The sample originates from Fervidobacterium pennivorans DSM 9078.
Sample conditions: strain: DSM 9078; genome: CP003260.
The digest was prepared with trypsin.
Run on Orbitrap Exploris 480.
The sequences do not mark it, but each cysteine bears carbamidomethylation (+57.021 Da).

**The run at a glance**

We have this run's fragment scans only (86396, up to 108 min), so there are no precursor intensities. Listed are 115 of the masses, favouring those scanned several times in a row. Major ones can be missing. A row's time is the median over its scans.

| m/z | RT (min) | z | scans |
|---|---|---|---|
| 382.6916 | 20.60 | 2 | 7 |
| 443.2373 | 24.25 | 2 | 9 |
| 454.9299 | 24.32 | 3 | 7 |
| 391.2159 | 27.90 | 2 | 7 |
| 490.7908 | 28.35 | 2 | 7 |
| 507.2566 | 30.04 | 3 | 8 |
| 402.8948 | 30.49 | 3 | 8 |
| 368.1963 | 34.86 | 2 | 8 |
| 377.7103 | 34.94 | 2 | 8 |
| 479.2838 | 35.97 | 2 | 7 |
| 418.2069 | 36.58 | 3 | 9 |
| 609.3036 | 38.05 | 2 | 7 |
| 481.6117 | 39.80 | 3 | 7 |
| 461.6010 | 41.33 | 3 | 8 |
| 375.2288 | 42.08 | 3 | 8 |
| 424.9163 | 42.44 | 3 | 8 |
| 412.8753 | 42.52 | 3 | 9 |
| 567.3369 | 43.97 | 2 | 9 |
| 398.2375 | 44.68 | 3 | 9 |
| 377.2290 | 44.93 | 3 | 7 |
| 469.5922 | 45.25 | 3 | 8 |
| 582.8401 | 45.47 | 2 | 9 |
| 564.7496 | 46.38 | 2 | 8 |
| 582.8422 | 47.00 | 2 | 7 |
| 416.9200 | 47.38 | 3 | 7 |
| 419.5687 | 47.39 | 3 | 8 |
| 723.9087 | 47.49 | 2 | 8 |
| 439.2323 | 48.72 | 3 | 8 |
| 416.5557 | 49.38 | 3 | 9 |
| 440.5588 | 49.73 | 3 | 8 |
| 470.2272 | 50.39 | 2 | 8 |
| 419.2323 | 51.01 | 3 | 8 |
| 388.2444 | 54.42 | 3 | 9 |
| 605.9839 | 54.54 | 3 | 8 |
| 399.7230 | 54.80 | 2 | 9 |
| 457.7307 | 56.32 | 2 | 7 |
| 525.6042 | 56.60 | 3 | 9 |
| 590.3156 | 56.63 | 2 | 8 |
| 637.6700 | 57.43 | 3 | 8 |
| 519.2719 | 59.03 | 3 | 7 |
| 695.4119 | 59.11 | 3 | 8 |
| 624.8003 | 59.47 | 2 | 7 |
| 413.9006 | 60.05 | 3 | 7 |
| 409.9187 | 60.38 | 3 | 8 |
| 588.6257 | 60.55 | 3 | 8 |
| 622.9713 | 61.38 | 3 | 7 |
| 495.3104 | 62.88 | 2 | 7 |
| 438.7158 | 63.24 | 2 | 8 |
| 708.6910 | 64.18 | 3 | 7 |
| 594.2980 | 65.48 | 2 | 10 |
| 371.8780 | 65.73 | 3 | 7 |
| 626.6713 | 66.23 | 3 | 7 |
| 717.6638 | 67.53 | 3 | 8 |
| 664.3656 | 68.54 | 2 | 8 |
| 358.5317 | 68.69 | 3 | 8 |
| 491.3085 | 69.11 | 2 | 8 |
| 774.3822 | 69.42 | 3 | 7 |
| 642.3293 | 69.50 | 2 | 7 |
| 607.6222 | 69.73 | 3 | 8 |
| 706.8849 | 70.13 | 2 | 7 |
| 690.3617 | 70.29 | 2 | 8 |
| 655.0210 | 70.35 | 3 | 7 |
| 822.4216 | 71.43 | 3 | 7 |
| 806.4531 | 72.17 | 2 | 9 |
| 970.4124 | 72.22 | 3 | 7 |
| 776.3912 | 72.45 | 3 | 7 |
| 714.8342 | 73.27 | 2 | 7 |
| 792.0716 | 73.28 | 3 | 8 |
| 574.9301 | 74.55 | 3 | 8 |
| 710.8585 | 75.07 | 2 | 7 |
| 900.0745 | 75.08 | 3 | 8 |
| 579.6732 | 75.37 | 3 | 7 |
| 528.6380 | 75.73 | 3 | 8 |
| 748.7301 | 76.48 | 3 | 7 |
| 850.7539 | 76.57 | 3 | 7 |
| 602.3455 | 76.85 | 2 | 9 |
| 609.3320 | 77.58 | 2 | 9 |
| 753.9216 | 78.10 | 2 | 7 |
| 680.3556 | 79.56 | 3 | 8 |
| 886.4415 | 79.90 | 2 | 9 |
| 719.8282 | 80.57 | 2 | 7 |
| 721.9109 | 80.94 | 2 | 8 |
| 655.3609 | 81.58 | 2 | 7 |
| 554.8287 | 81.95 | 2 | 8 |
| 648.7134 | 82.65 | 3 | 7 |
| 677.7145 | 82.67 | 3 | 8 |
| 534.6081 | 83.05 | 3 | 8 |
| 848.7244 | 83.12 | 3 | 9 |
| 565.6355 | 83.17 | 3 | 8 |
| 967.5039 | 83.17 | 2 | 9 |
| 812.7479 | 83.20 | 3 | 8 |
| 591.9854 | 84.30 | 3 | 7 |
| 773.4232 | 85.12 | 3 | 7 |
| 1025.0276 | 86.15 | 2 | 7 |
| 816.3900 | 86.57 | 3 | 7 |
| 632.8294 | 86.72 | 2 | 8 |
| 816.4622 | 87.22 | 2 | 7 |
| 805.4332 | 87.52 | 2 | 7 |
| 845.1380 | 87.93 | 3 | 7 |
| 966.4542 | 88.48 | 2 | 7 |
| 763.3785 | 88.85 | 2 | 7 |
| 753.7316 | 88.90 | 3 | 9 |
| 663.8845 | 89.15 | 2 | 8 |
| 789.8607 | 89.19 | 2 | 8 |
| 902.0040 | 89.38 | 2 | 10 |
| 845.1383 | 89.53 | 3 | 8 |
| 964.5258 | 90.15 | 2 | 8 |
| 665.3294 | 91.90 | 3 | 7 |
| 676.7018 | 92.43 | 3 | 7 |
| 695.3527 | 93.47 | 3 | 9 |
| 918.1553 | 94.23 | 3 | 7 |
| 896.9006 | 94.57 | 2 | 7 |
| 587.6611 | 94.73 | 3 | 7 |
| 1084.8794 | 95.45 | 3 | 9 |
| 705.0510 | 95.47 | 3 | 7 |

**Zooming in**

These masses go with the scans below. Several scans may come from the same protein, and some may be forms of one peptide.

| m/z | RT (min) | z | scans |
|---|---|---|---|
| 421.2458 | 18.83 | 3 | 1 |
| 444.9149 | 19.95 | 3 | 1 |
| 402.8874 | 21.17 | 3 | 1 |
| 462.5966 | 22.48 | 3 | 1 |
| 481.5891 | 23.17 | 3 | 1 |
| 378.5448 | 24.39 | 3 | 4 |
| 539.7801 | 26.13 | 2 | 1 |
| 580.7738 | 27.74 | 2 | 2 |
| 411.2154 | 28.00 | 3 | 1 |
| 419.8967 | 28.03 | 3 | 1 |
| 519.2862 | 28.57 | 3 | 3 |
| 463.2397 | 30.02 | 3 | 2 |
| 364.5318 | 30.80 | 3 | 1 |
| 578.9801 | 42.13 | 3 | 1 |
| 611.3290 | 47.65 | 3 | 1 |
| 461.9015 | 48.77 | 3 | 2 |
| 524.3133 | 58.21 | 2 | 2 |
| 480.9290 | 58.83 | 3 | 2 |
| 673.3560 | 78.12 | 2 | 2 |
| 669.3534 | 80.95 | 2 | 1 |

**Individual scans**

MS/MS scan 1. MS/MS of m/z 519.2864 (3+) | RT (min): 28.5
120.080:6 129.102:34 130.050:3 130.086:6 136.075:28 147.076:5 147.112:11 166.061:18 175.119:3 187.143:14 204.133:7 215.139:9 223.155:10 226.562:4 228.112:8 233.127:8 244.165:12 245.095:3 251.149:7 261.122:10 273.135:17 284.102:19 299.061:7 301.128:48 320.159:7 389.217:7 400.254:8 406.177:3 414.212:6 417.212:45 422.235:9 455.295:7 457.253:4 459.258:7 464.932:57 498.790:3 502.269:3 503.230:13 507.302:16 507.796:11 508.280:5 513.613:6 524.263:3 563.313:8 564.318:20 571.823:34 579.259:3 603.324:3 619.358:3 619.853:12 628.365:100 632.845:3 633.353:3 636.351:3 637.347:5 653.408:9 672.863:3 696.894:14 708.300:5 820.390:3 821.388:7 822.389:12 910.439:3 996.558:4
Peak labels: 147.112: y1 +K; 244.165: y2 +P; 653.408: y6; 507.302: y9^2 +GFR; 571.823: y10^2 +E; 628.365: y11^2 +I; 696.894: y12^2 +H; 464.932: y12^3; 301.128: b2 +YH; 414.212: b3 +I; 129.102: y1-H2O; 130.086: y1-NH3; 498.790: y9-NH3^2; 563.313: y10-NH3^2; 619.358: y11-H2O^2; 619.853: y11-NH3^2; 273.135: a2; 513.613: p-NH3^3; 223.155: int. HI-CO; 251.149: int. HI; 120.080: F immonium; 136.075: Y immonium
Shortlist:
* YHIEGFRPGRVPK: almost certain, 98%
Source protein: Trigger factor (Ferpe_1386, H9UD67)

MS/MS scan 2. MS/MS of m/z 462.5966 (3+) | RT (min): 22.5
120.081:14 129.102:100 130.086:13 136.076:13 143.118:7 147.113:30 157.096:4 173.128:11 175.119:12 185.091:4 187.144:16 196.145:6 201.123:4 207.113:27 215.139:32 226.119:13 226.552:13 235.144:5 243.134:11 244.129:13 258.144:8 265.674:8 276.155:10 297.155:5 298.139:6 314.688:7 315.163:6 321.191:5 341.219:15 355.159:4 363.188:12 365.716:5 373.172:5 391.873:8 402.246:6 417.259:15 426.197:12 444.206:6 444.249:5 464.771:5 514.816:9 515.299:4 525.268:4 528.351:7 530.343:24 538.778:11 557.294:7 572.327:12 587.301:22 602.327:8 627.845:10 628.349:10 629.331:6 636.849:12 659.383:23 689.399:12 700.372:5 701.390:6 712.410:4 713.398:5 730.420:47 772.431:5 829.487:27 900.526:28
Peak labels: 147.113: y1 +K; 417.259: y3 +NR; 530.343: y4 +L; 265.674: y4^2; 659.383: y5 +E; 730.420: y6 +A; 365.716: y6^2; 829.487: y7 +V; 900.526: y8 +A; 514.816: y9^2 +K; 572.327: y10^2 +D; 636.849: y11^2 +E; 243.134: b2 +LE; 557.294: b5 +DKA; 129.102: y1-H2O; 130.086: y1-NH3; 321.191: y5-H2O^2; 712.410: y6-H2O; 713.398: y6-NH3; 627.845: y11-H2O^2; 215.139: a2; 244.129: int. DK; 355.159: int. EDK-H2O; 373.172: int. EDK; 444.206: int. EDKA; 628.349: y11-H2O^2 13C
Shortlist:
* LEDKAVAELNRK: almost certain, 99%
Source protein: Trigger factor (Ferpe_1386, H9UD67)

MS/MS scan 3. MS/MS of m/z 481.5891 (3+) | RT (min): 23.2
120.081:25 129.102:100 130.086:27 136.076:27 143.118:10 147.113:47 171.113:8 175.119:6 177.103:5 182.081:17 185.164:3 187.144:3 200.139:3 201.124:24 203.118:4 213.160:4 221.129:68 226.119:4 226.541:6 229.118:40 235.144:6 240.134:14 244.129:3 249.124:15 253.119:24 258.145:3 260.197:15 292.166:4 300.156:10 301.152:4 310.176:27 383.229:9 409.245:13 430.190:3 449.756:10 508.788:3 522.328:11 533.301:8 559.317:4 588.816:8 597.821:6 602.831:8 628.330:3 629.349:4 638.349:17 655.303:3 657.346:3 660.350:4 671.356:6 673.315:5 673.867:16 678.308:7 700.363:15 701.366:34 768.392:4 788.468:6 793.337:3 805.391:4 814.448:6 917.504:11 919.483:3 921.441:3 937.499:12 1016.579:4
Peak labels: 147.113: y1 +K; 310.176: y2 +Y; 409.245: y3 +V; 522.328: y4 +I; 383.229: y6^2 +DK; 937.499: y8 +GD; 533.301: y9^2 +K; 597.821: y10^2 +E; 671.356: y11^2 +F; 249.124: b2 +TF; 678.308: b6; 793.337: b7 +D; 129.102: y1-H2O; 130.086: y1-NH3; 292.166: y2-H2O; 919.483: y8-H2O; 588.816: y10-H2O^2; 221.129: a2; 185.164: int. IV-CO; 213.160: int. IV; 240.134: int. EK-H2O; 244.129: int. DK; 258.145: int. EK; 301.152: int. KGD; 120.081: F immonium; 136.076: Y immonium
Shortlist:
* TFEKGDDKIVYK: almost certain, 99%
Source protein: Trigger factor (Ferpe_1386, H9UD67)

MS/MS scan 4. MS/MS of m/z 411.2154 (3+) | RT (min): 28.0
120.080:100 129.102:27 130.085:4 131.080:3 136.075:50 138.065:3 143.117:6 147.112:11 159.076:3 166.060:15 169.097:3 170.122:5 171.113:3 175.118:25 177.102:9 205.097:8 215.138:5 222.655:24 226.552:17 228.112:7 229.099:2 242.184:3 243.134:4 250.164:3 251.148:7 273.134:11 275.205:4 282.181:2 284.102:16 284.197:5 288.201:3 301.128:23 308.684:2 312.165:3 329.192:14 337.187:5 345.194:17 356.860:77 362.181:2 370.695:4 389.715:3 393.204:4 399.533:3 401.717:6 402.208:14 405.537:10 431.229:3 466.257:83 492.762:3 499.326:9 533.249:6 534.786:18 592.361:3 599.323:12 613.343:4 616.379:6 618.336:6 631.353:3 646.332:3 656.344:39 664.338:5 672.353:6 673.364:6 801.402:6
Relative to scan 1, the neutral mass is about 324.21 Da lighter. Recurring here: that scan's b2. Moved by the same mass, divided by the ion's charge: that scan's y6 to 329.192 (y3 here), y9^2 to 345.194 (y6^2 here), y11^2 to 466.257 (y8^2 here), y12^2 to 534.786 (y9^2 here), y12^3 to 356.860 (y9^3 here).
Peak labels: 175.118: y1 +R; 329.192: y3 +PG; 345.194: y6^2 +GFR; 466.257: y8^2 +IE; 534.786: y9^2 +H; 356.860: y9^3; 301.128: b2 +YH; 312.165: y3-NH3; 672.353: y6-NH3; 801.402: y7-NH3; 273.134: a2; 405.537: p-NH3^3; 177.102: int. GF-CO; 205.097: int. GF; 215.138: int. IE-CO; 243.134: int. IE; 251.148: int. HI; 120.080: F immonium; 136.075: Y immonium
Shortlist:
* YHIEGFRPGR: almost certain, 99%
Source protein: Trigger factor (Ferpe_1386, H9UD67)

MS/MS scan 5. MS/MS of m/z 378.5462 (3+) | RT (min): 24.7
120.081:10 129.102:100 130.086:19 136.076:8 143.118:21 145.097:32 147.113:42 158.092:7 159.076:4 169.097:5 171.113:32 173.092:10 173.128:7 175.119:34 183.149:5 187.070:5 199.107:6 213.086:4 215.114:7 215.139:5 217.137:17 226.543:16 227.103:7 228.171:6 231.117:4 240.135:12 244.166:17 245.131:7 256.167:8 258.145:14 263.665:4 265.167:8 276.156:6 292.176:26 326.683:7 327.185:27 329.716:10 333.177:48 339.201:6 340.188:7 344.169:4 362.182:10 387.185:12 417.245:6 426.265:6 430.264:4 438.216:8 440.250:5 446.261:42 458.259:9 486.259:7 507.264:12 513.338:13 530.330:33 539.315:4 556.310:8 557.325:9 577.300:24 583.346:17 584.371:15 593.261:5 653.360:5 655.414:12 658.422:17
Peak labels: 147.113: y1 +K; 276.156: y2 +E; 333.177: y3 +G; 446.261: y4 +L; 577.300: y5 +M; 228.171: b2 +VK; 458.259: b4 +ET; 557.325: b5 +V; 129.102: y1-H2O; 130.086: y1-NH3; 258.145: y2-H2O; 339.201: b3-H2O; 340.188: b3-NH3; 440.250: b4-H2O; 539.315: b5-H2O; 430.264: a4
Shortlist:
* VKETVMLGEK: almost certain, 99%
Source protein: Trigger factor (Ferpe_1386, H9UD67)

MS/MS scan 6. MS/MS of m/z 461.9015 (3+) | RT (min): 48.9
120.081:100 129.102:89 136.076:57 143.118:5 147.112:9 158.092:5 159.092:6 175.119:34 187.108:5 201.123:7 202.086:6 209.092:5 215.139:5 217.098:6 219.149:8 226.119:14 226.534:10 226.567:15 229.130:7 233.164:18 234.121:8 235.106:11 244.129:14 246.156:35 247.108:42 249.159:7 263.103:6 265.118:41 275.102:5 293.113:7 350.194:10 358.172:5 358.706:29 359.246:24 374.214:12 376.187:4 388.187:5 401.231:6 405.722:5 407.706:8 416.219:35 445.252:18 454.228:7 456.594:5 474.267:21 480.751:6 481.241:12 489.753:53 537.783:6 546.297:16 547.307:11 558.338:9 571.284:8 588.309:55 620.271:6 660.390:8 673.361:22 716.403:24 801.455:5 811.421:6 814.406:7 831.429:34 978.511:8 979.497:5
Peak labels: 175.119: y1 +R; 246.156: y2 +A; 474.267: y4 +DI; 588.309: y5 +N; 716.403: y6 +K; 358.706: y6^2; 831.429: y7 +D; 416.219: y7^2; 489.753: y8^2 +F; 546.297: y9^2 +L; 293.113: b2 +EY; 158.092: y1-NH3; 229.130: y2-NH3; 571.284: y5-NH3; 350.194: y6-NH3^2; 814.406: y7-NH3; 407.706: y7-NH3^2; 480.751: y8-H2O^2; 481.241: y8-NH3^2; 537.783: y9-NH3^2; 275.102: b2-H2O; 388.187: b3-H2O; 265.118: a2; 235.106: int. FD-CO; 244.129: int. DK; 263.103: int. FD; 358.172: int. DKN; 376.187: int. LFD; 120.081: F immonium; 136.076: Y immonium
Shortlist:
* EYLFDKNDIAR: almost certain, 99%
Source protein: Trigger factor (Ferpe_1386, H9UD67)

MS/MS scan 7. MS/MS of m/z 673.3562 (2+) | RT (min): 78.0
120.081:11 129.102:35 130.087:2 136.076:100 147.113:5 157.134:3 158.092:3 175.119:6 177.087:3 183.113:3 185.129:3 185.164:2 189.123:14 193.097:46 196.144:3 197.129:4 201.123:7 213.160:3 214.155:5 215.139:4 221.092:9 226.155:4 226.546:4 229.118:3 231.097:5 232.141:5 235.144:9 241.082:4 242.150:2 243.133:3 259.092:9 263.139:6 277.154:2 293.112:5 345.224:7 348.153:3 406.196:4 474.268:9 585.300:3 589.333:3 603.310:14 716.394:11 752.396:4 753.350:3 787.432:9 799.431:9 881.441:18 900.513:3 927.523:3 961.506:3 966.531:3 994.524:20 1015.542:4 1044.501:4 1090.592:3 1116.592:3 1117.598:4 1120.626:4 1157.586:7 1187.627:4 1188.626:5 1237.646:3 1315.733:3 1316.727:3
Peak labels: 189.123: y2 +VA; 589.333: b5; 752.396: b6 +Y; 881.441: b7 +E; 994.524: b8 +I; 1157.586: b9 +Y; 966.531: a8; 348.153: int. EAF; 406.196: int. YEI; 120.081: F immonium; 136.076: Y immonium
Shortlist:
* LKEAFYEIYVA: almost certain, 98%
Source protein: Trigger factor (Ferpe_1386, H9UD67)

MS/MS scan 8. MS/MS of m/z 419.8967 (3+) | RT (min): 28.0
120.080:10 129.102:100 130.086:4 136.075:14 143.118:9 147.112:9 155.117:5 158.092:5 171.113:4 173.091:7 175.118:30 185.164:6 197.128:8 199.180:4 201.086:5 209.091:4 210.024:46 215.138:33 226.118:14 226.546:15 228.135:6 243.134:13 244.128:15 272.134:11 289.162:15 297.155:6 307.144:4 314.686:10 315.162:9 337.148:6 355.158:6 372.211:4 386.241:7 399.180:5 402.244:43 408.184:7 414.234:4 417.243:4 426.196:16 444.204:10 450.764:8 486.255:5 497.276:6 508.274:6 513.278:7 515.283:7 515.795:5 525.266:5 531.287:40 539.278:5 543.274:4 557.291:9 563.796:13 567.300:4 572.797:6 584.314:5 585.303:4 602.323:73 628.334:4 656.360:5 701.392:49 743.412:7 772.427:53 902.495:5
Relative to scan 2, this peptide measures about 128.10 Da lighter. Recurring here: that scan's b2 and b5. Shifted by that mass: that scan's y3 to 289.162 (y2 here), y4 to 402.244 (y3 here), y5 to 531.287 (y4 here), y6 to 602.323 (y5 here), y7 to 701.392 (y6 here).
Peak labels: 175.118: y1 +R; 289.162: y2 +N; 402.244: y3 +L; 531.287: y4 +E; 602.323: y5 +A; 701.392: y6 +V; 772.427: y7 +A; 450.764: y8^2 +K; 508.274: y9^2 +D; 572.797: y10^2 +E; 243.134: b2 +LE; 486.255: b4 +DK; 557.291: b5 +A; 656.360: b6 +V; 158.092: y1-NH3; 272.134: y2-NH3; 513.278: y4-H2O; 584.314: y5-H2O; 585.303: y5-NH3; 563.796: y10-H2O^2; 539.278: b5-H2O; 215.138: a2; 143.118: int. AV-CO; 171.113: int. AV; 173.091: int. AE-CO; 201.086: int. AE; 228.135: int. LN; 244.128: int. DK; 414.234: int. DKAV; 444.204: int. EDKA
Shortlist:
* LEDKAVAELNR: almost certain, 99%
Source protein: Trigger factor (Ferpe_1386, H9UD67)

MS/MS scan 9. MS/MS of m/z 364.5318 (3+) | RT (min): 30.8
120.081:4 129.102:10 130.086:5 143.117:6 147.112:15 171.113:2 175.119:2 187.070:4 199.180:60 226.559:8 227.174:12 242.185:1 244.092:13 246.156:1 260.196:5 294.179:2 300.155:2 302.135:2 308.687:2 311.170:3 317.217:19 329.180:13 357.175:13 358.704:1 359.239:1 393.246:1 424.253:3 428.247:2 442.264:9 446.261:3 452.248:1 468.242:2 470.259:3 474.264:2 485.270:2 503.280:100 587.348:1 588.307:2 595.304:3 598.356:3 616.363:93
Relative to scan 6, the neutral mass is about 292.11 Da lighter. Recurring here: scan 6's y1, y2, y4, y5 and y6^2.
Peak labels: 175.119: y1 +R; 246.156: y2 +A; 359.239: y3 +I; 474.264: y4 +D; 588.307: y5 +N; 358.704: y6^2 +K; 120.081: F immonium
Shortlist:
* LFDKNDIAR: highly likely, 85%
* another sequence or form: less likely, 15%
Source protein: Trigger factor (Ferpe_1386, H9UD67)

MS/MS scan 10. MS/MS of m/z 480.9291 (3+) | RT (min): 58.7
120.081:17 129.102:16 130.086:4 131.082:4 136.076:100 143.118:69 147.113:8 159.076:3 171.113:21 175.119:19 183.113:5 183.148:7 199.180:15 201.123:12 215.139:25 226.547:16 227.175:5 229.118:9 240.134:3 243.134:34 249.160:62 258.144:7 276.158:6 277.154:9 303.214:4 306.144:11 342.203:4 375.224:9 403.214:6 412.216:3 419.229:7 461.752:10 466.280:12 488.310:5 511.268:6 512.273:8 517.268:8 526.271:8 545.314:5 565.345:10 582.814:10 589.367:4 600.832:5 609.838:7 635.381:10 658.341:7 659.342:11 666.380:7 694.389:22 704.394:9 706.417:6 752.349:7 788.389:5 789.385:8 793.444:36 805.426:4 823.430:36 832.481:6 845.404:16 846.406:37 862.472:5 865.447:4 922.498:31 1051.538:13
Peak labels: 175.119: y1 +R; 303.214: y2 +K; 466.280: y3 +Y; 565.345: y4 +V; 694.389: y5 +E; 823.430: y6 +E; 412.216: y6^2; 922.498: y7 +V; 461.752: y7^2; 1051.538: y8 +E; 526.271: y8^2; 582.814: y9^2 +L; 277.154: b2 +YI; 805.426: y6-H2O; 403.214: y6-H2O^2; 517.268: y8-H2O^2; 249.160: a2; 199.180: int. IL-CO; 201.123: int. EV-CO; 215.139: int. LE-CO; 227.175: int. IL; 229.118: int. EV; 243.134: int. LE; 342.203: int. LEV; 136.076: Y immonium
Shortlist:
* YILEVEEVYKR: almost certain, 99%
Source protein: Trigger factor (Ferpe_1386, H9UD67)

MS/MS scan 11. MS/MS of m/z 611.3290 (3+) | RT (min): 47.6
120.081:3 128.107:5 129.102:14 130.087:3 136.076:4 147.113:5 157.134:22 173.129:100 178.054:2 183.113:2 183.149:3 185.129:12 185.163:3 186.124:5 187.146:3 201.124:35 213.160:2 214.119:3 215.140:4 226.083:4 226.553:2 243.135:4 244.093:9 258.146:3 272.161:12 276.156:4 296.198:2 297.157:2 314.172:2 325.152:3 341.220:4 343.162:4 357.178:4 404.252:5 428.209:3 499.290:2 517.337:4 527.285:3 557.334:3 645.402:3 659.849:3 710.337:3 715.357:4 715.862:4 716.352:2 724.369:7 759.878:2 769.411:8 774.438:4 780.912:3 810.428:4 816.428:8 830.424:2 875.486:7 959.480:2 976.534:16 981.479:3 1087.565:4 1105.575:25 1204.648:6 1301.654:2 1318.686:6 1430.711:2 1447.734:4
Peak labels: 147.113: y1 +K; 276.156: y2 +E; 404.252: y3 +K; 517.337: y4 +L; 645.402: y5 +Q; 774.438: y6 +E; 875.486: y7 +T; 976.534: y8 +T; 1105.575: y9 +E; 1204.648: y10 +V; 1318.686: y11 +N; 659.849: y11^2; 1447.734: y12 +E; 724.369: y12^2; 780.912: y13^2 +I; 816.428: y14^2 +A; 201.124: b2 +SL; 272.161: b3 +A; 129.102: y1-H2O; 130.087: y1-NH3; 258.146: y2-H2O; 1087.565: y9-H2O; 1301.654: y11-NH3; 1430.711: y12-NH3; 715.357: y12-H2O^2; 715.862: y12-NH3^2; 183.113: b2-H2O; 173.129: a2; 157.134: int. LA-CO; 185.129: int. LA; 186.124: int. NV-CO; 214.119: int. NV; 215.140: int. IE-CO; 226.083: int. EN-H2O; 243.135: int. IE; 244.093: int. EN; 314.172: int. AIE; 325.152: int. ENV-H2O; 343.162: int. ENV; 357.178: int. IEN; 499.290: int. EQLK
Shortlist:
* SLAIENVETTEQLKEK: almost certain, 99%
Source protein: Trigger factor (Ferpe_1386, H9UD67)

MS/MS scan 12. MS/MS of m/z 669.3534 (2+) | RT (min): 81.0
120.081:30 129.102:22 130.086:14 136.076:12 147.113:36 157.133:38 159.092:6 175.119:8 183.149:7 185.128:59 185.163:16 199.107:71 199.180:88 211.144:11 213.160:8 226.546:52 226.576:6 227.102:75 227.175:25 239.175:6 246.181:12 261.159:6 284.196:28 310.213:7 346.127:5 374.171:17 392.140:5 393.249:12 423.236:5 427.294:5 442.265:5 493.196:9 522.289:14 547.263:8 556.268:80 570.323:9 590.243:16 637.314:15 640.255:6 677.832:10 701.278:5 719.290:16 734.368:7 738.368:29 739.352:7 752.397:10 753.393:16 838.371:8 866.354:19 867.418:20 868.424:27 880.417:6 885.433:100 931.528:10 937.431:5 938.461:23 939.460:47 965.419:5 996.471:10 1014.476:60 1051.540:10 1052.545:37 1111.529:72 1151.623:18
Peak labels: 147.113: y1 +K; 246.181: y2 +V; 393.249: y3 +F; 522.289: y4 +E; 637.314: y5 +D; 738.368: y6 +T; 885.433: y7 +F; 1014.476: y8 +E; 1111.529: y9 +P; 556.268: y9^2; 227.175: b2 +IL; 129.102: y1-H2O; 130.086: y1-NH3; 867.418: y7-H2O; 996.471: y8-H2O; 547.263: y9-H2O^2; 199.180: a2; 183.149: int. LP-CO; 199.107: int. PE-CO; 211.144: int. LP; 227.102: int. PE; 346.127: int. TDE; 374.171: int. PEF; 493.196: int. EFTD; 590.243: int. PEFTD; 719.290: int. PEFTDE; 120.081: F immonium
Shortlist:
* ILPEFTDEFVK: almost certain, 99%
Source protein: Trigger factor (Ferpe_1386, H9UD67)
Further peaks fit a co-eluting peptide: ALVLADSLEFTR (2+, m/z 667.87): 175.119: y1; 185.128: b2; 284.196: b3; 423.236: y3; 752.397: y6; 938.461: y8; 1051.540: y9

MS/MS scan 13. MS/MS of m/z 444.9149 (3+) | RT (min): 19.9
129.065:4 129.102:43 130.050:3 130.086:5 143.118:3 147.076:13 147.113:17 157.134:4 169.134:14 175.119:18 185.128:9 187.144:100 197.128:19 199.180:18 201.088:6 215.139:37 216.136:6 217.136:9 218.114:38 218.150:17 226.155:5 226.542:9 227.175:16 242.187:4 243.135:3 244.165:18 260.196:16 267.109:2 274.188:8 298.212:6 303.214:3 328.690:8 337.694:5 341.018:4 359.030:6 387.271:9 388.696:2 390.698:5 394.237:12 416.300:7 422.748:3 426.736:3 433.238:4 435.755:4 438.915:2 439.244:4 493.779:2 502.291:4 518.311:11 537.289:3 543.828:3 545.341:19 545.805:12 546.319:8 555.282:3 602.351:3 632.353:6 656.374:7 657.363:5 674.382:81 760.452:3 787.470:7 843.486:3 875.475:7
Peak labels: 175.119: y1 +R; 274.188: y2 +V; 387.271: y3 +I; 518.311: y4 +M; 632.353: y5 +N; 760.452: y6 +K; 875.475: y7 +D; 502.291: y8^2 +K; 545.805: y9^2 +S; 602.351: y10^2 +I; 243.135: b2 +EI; 493.779: y8-NH3^2; 537.289: y9-NH3^2; 555.282: b5-H2O; 215.139: a2; 438.915: p-H2O^3; 439.244: p-NH3^3
Shortlist:
* EISKDKNMIVR: almost certain, 99%
Source protein: Trigger factor (Ferpe_1386, H9UD67)
Further peaks fit a co-eluting peptide: TLEELKR (2+, m/z 444.76): 303.214: y2; 416.300: y3; 545.341: y4; 674.382: y5; 787.470: y6

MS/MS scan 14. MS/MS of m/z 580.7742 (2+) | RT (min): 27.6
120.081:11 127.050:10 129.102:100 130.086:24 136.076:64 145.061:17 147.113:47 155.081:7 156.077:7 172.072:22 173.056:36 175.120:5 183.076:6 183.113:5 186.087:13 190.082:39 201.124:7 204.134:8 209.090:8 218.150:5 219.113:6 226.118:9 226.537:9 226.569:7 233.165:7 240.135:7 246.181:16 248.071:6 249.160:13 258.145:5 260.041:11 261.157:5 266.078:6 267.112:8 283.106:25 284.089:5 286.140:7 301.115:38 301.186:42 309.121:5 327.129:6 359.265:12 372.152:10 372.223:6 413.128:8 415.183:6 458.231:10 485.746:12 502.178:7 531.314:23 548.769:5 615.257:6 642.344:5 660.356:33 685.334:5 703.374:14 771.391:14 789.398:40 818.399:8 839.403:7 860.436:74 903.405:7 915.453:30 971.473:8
Peak labels: 147.113: y1 +K; 246.181: y2 +V; 359.265: y3 +L; 531.314: y5 +GD; 660.356: y6 +E; 789.398: y7 +E; 860.436: y8 +A; 173.056: b2 +DG; 301.115: b3 +Q; 372.152: b4 +A; 129.102: y1-H2O; 130.086: y1-NH3; 642.344: y6-H2O; 771.391: y7-H2O; 971.473: y9-NH3; 485.746: y9-H2O^2; 283.106: b3-H2O; 284.089: b3-NH3; 145.061: a2; 186.087: int. GQ; 286.140: int. GDL; 415.183: int. EGDL
Shortlist:
* DGQAEEGDLVK: almost certain, 99%
Source protein: Trigger factor (Ferpe_1386, H9UD67)

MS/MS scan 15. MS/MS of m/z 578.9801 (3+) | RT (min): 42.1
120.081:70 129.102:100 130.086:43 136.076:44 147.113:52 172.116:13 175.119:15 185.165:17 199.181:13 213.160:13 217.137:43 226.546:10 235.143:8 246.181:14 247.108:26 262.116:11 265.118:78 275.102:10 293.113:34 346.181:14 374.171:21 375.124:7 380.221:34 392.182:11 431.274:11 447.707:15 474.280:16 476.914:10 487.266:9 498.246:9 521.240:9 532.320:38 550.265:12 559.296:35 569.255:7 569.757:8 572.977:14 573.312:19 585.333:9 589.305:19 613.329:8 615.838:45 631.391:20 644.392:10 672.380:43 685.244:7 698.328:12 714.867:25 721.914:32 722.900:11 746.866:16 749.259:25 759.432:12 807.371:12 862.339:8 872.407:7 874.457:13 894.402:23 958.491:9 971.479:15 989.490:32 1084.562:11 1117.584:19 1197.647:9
Peak labels: 147.113: y1 +K; 246.181: y2 +V; 759.432: y6; 380.221: y6^2; 874.457: y7 +D; 989.490: y8 +D; 1117.584: y9 +K; 559.296: y9^2; 615.838: y10^2 +L; 672.380: y11^2 +L; 721.914: y12^2 +V; 293.113: b2 +EY; 392.182: b3 +V; 129.102: y1-H2O; 130.086: y1-NH3; 971.479: y8-H2O; 275.102: b2-H2O; 374.171: b3-H2O; 958.491: b8-H2O; 265.118: a2; 572.977: p-H2O^3; 185.165: int. VL-CO; 213.160: int. VL; 136.076: Y immonium; 573.312: p-H2O^3 13C
Shortlist:
* EYVLLKDDEREVVK: almost certain, 99%
Source protein: Trigger factor (Ferpe_1386, H9UD67)

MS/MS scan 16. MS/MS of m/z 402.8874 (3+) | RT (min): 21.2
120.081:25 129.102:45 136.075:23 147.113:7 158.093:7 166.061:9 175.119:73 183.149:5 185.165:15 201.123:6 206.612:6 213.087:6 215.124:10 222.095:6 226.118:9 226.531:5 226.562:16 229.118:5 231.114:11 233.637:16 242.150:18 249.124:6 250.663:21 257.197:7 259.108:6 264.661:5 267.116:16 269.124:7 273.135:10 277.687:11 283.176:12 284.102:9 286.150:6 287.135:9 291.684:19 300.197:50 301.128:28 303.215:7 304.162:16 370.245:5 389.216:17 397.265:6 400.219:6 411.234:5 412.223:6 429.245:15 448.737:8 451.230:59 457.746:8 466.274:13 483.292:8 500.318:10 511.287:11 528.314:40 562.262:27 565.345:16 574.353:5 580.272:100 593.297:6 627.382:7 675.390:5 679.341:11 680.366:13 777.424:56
Peak labels: 175.119: y1 +R; 304.162: y2 +E; 451.230: y3 +F; 226.118: y3^2; 580.272: y4 +E; 679.341: y5 +V; 257.197: b2 +KK; 129.102: b2^2; 429.245: b4 +GD; 215.124: b4^2; 528.314: b5 +V; 264.661: b5^2; 627.382: b6 +V; 158.093: y1-NH3; 286.150: y2-H2O; 287.135: y2-NH3; 562.262: y4-H2O; 411.234: b4-H2O; 412.223: b4-NH3; 206.612: b4-NH3^2; 511.287: b5-NH3; 500.318: a5; 201.123: int. VE-CO; 229.118: int. VE; 400.219: int. KGDV; 120.081: F immonium
Shortlist:
* KKGDVVEFER: almost certain, 99%
Source protein: Trigger factor (Ferpe_1386, H9UD67)

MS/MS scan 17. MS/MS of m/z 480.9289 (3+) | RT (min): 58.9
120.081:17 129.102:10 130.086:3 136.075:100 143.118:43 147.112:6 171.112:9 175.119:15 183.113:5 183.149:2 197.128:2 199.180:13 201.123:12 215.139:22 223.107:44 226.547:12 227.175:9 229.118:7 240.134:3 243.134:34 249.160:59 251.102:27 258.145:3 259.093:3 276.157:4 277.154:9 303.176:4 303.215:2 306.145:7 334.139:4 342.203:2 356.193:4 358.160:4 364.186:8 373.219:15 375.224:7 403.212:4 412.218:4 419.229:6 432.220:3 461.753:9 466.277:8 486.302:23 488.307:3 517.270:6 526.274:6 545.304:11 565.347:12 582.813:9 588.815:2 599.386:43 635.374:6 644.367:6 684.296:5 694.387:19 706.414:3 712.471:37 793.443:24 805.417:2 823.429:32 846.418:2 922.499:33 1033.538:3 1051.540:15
Same precursor as scan 10 and at about the same time. Shared peaks include scan 10's y5, y6, y6^2, y7, y7^2, y8, y8^2 and y9^2.
Peak labels: 175.119: y1 +R; 303.215: y2 +K; 466.277: y3 +Y; 565.347: y4 +V; 694.387: y5 +E; 823.429: y6 +E; 412.218: y6^2; 922.499: y7 +V; 461.753: y7^2; 1051.540: y8 +E; 526.274: y8^2; 582.813: y9^2 +L; 277.154: b2 +YI; 805.417: y6-H2O; 403.212: y6-H2O^2; 1033.538: y8-H2O; 517.270: y8-H2O^2; 249.160: a2; 199.180: int. IL-CO; 201.123: int. EV-CO; 215.139: int. LE-CO; 227.175: int. IL; 229.118: int. EV; 243.134: int. LE; 259.093: int. EE; 342.203: int. LEV; 358.160: int. EVE; 136.075: Y immonium
Shortlist:
* YILEVEEVYKR: almost certain, 99%
Source protein: Trigger factor (Ferpe_1386, H9UD67)

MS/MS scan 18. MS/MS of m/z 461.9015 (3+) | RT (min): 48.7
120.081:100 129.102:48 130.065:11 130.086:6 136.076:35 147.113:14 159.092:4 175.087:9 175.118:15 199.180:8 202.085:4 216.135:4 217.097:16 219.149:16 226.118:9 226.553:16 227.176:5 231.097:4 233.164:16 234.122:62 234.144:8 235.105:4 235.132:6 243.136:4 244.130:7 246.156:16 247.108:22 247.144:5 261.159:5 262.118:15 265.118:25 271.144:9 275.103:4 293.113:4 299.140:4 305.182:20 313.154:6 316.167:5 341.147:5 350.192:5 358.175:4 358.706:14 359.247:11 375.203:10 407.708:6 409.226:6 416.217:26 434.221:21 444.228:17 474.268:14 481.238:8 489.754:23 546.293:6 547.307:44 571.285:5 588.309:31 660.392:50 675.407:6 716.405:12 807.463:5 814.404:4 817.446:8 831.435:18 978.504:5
The same precursor as scan 6 and at about the same time. Shared peaks include scan 6's y4, y5, y6, y6^2, y7, y7^2, y8^2 and y9^2.
Peak labels: 175.118: y1 +R; 246.156: y2 +A; 474.268: y4 +DI; 588.309: y5 +N; 716.405: y6 +K; 358.706: y6^2; 831.435: y7 +D; 416.217: y7^2; 978.504: y8 +F; 489.754: y8^2; 546.293: y9^2 +L; 293.113: b2 +EY; 571.285: y5-NH3; 350.192: y6-NH3^2; 814.404: y7-NH3; 407.708: y7-NH3^2; 481.238: y8-NH3^2; 275.103: b2-H2O; 265.118: a2; 216.135: int. DK-CO; 233.164: int. LF-CO; 244.130: int. DK; 261.159: int. LF; 120.081: F immonium; 136.076: Y immonium
Shortlist:
* EYLFDKNDIAR: almost certain, 99%
Source protein: Trigger factor (Ferpe_1386, H9UD67)
Further peaks fit a co-eluting peptide: NFLIEASK (2+, m/z 461.26): 147.113: y1; 234.144: y2; 262.118: b2; 305.182: y3; 375.203: b3; 434.221: y4; 547.307: y5; 660.392: y6; 807.463: y7

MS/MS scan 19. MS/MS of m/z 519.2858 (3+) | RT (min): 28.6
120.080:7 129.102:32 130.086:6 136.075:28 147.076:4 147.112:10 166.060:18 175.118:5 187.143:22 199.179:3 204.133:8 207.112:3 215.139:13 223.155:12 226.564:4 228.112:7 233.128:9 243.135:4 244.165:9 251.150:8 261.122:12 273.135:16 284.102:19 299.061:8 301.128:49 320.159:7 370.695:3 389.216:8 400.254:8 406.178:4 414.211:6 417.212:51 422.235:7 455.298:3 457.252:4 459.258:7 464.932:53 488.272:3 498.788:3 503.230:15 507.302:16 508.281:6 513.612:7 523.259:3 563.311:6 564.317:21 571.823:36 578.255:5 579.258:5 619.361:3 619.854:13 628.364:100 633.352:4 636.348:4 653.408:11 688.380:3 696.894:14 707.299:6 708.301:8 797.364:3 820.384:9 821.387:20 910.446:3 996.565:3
The same precursor as scan 1 and at about the same time. The peaks in common include that scan's y1, y2, y6, y9^2, y10^2, y11^2, y12^2 and y12^3.
Peak labels: 147.112: y1 +K; 244.165: y2 +P; 653.408: y6; 507.302: y9^2 +GFR; 571.823: y10^2 +E; 628.364: y11^2 +I; 696.894: y12^2 +H; 464.932: y12^3; 301.128: b2 +YH; 414.211: b3 +I; 129.102: y1-H2O; 130.086: y1-NH3; 996.565: y9-NH3; 498.788: y9-NH3^2; 563.311: y10-NH3^2; 619.361: y11-H2O^2; 619.854: y11-NH3^2; 688.380: y12-NH3^2; 273.135: a2; 513.612: p-NH3^3; 215.139: int. IE-CO; 223.155: int. HI-CO; 243.135: int. IE; 251.150: int. HI; 120.080: F immonium; 136.075: Y immonium
Shortlist:
* YHIEGFRPGRVPK: highly likely, 95%
Source protein: Trigger factor (Ferpe_1386, H9UD67)

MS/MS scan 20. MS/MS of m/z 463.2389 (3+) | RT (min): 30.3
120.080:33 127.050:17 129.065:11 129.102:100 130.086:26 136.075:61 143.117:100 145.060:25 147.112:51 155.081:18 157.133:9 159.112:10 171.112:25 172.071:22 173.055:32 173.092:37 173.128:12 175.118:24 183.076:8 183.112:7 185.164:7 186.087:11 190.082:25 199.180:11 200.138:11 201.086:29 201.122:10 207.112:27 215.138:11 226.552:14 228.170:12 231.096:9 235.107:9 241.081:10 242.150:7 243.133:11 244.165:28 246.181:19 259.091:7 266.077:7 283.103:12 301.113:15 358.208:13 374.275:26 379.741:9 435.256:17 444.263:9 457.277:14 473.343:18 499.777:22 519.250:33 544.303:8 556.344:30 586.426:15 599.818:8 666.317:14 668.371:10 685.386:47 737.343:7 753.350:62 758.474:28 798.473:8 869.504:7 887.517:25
Relative to scan 14, this peptide measures about 227.16 Da heavier. Shared peaks include scan 14's b2, b3, y1 and y2. Shifted by that mass: that scan's y3 to 586.426 (y5 here), y5 to 758.474 (y7 here), y6 to 887.517 (y8 here).
Peak labels: 147.112: y1 +K; 246.181: y2 +V; 374.275: y3 +K; 473.343: y4 +V; 586.426: y5 +L; 758.474: y7 +GD; 379.741: y7^2; 887.517: y8 +E; 444.263: y8^2; 544.303: y10^2 +AE; 173.055: b2 +DG; 301.113: b3 +Q; 129.102: y1-H2O; 130.086: y1-NH3; 228.170: y2-H2O; 869.504: y8-H2O; 435.256: y8-H2O^2; 499.777: y9-H2O^2; 599.818: y11-NH3^2; 283.103: b3-H2O; 145.060: a2
Shortlist:
* DGQAEEGDLVKVK: almost certain, 99%
Source protein: Trigger factor (Ferpe_1386, H9UD67)

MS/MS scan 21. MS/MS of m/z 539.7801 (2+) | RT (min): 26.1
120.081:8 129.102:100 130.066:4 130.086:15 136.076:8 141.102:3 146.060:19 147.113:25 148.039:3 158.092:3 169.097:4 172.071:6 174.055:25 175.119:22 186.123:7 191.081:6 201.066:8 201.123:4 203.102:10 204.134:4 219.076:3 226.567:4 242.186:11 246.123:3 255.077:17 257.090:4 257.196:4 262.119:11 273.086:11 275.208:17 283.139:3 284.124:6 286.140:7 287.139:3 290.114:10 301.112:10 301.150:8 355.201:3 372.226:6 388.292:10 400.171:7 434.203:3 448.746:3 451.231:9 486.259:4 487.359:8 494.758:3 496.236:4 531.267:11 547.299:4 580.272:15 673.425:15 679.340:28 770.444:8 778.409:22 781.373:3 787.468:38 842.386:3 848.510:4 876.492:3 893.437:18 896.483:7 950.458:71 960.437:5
Compared with scan 16, this peptide measures about 128.09 Da lighter. Recurring here: that scan's y1, y3, y4 and y5. Shifted by that mass: scan 16's b4 to 301.150 (b3 here).
Peak labels: 175.119: y1 +R; 451.231: y3 +FE; 580.272: y4 +E; 679.340: y5 +V; 778.409: y6 +V; 893.437: y7 +D; 950.458: y8 +G; 186.123: b2 +KG; 301.150: b3 +D; 158.092: y1-NH3; 434.203: y3-NH3; 169.097: b2-NH3; 283.139: b3-H2O; 284.124: b3-NH3; 531.267: p-NH3^2; 120.081: F immonium
Shortlist:
* KGDVVEFER: almost certain, 99%
Source protein: Trigger factor (Ferpe_1386, H9UD67)

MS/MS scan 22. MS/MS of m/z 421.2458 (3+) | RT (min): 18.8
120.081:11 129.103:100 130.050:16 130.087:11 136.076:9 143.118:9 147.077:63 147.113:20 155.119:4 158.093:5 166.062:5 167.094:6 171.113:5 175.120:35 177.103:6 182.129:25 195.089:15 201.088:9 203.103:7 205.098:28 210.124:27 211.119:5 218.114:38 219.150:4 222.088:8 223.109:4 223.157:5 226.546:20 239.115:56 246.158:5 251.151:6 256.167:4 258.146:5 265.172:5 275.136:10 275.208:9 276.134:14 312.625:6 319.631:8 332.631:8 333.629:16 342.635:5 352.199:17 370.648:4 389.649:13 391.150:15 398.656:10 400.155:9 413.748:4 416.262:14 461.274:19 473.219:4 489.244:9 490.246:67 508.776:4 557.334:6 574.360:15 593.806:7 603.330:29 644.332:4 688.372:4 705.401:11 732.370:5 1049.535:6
Relative to scan 5, this peptide measures about 128.10 Da heavier. Shared peaks include that scan's b5 and y1. Moved by the same mass: that scan's y3 to 461.274 (y4 here), y4 to 574.360 (y5 here), y5 to 705.401 (y6 here).
Peak labels: 147.113: y1 +K; 275.208: y2 +K; 461.274: y4 +GE; 574.360: y5 +L; 705.401: y6 +M; 557.334: b5; 688.372: b6 +M; 129.103: y1-H2O; 130.087: y1-NH3; 508.776: y9-H2O^2
Shortlist:
* VKETVMLGEKK: highly likely, 90%
Source protein: Trigger factor (Ferpe_1386, H9UD67)

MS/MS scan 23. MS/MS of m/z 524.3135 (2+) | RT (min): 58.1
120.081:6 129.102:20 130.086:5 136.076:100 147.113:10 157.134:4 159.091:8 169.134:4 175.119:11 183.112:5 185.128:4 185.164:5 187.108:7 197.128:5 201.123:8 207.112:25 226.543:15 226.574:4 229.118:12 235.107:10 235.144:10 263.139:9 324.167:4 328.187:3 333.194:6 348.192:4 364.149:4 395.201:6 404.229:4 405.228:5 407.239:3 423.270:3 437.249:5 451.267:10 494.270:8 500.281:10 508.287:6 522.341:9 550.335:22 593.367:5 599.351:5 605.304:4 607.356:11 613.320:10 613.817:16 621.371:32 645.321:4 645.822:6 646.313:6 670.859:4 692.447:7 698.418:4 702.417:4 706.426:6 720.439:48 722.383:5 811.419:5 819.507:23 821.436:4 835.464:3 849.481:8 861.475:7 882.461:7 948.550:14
Peak labels: no assignments
Shortlist: unassigned

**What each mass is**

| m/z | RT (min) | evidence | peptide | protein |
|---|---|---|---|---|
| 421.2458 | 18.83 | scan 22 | VKETVMLGEKK | Trigger factor (H9UD67) |
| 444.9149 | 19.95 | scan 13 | EISKDKNMIVR | Trigger factor (H9UD67) |
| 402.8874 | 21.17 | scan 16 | KKGDVVEFER | Trigger factor (H9UD67) |
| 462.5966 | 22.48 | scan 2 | LEDKAVAELNRK | Trigger factor (H9UD67) |
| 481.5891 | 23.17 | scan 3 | TFEKGDDKIVYK | Trigger factor (H9UD67) |
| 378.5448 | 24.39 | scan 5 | VKETVMLGEK | Trigger factor (H9UD67) |
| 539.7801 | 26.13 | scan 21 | KGDVVEFER | Trigger factor (H9UD67) |
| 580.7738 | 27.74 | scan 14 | DGQAEEGDLVK | Trigger factor (H9UD67) |
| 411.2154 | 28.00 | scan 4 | YHIEGFRPGR | Trigger factor (H9UD67) |
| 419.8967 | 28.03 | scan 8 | LEDKAVAELNR | Trigger factor (H9UD67) |
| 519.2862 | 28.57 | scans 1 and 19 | YHIEGFRPGRVPK | Trigger factor (H9UD67) |
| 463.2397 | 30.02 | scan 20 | DGQAEEGDLVKVK | Trigger factor (H9UD67) |
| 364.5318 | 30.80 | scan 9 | LFDKNDIAR | Trigger factor (H9UD67) |
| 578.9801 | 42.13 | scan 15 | EYVLLKDDEREVVK | Trigger factor (H9UD67) |
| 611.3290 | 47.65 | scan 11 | SLAIENVETTEQLKEK | Trigger factor (H9UD67) |
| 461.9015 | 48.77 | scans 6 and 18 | EYLFDKNDIAR | Trigger factor (H9UD67) |
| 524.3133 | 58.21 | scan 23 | unassigned | - |
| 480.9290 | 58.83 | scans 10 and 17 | YILEVEEVYKR | Trigger factor (H9UD67) |
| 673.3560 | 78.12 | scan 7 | LKEAFYEIYVA | Trigger factor (H9UD67) |
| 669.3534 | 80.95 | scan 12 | ILPEFTDEFVK | Trigger factor (H9UD67) |

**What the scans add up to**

- Scans 1, 2, 3, 4, 5, 6, 7, 8, 9, 10, 11, 12, 13, 14, 15, 16, 17, 18, 19, 20, 21 and 22: 19 peptides of Trigger factor (Ferpe_1386, H9UD67). These scans cover residues 22-55, 57-69, 76-86, 172-193, 201-214 and 220-279 of its 443 residues.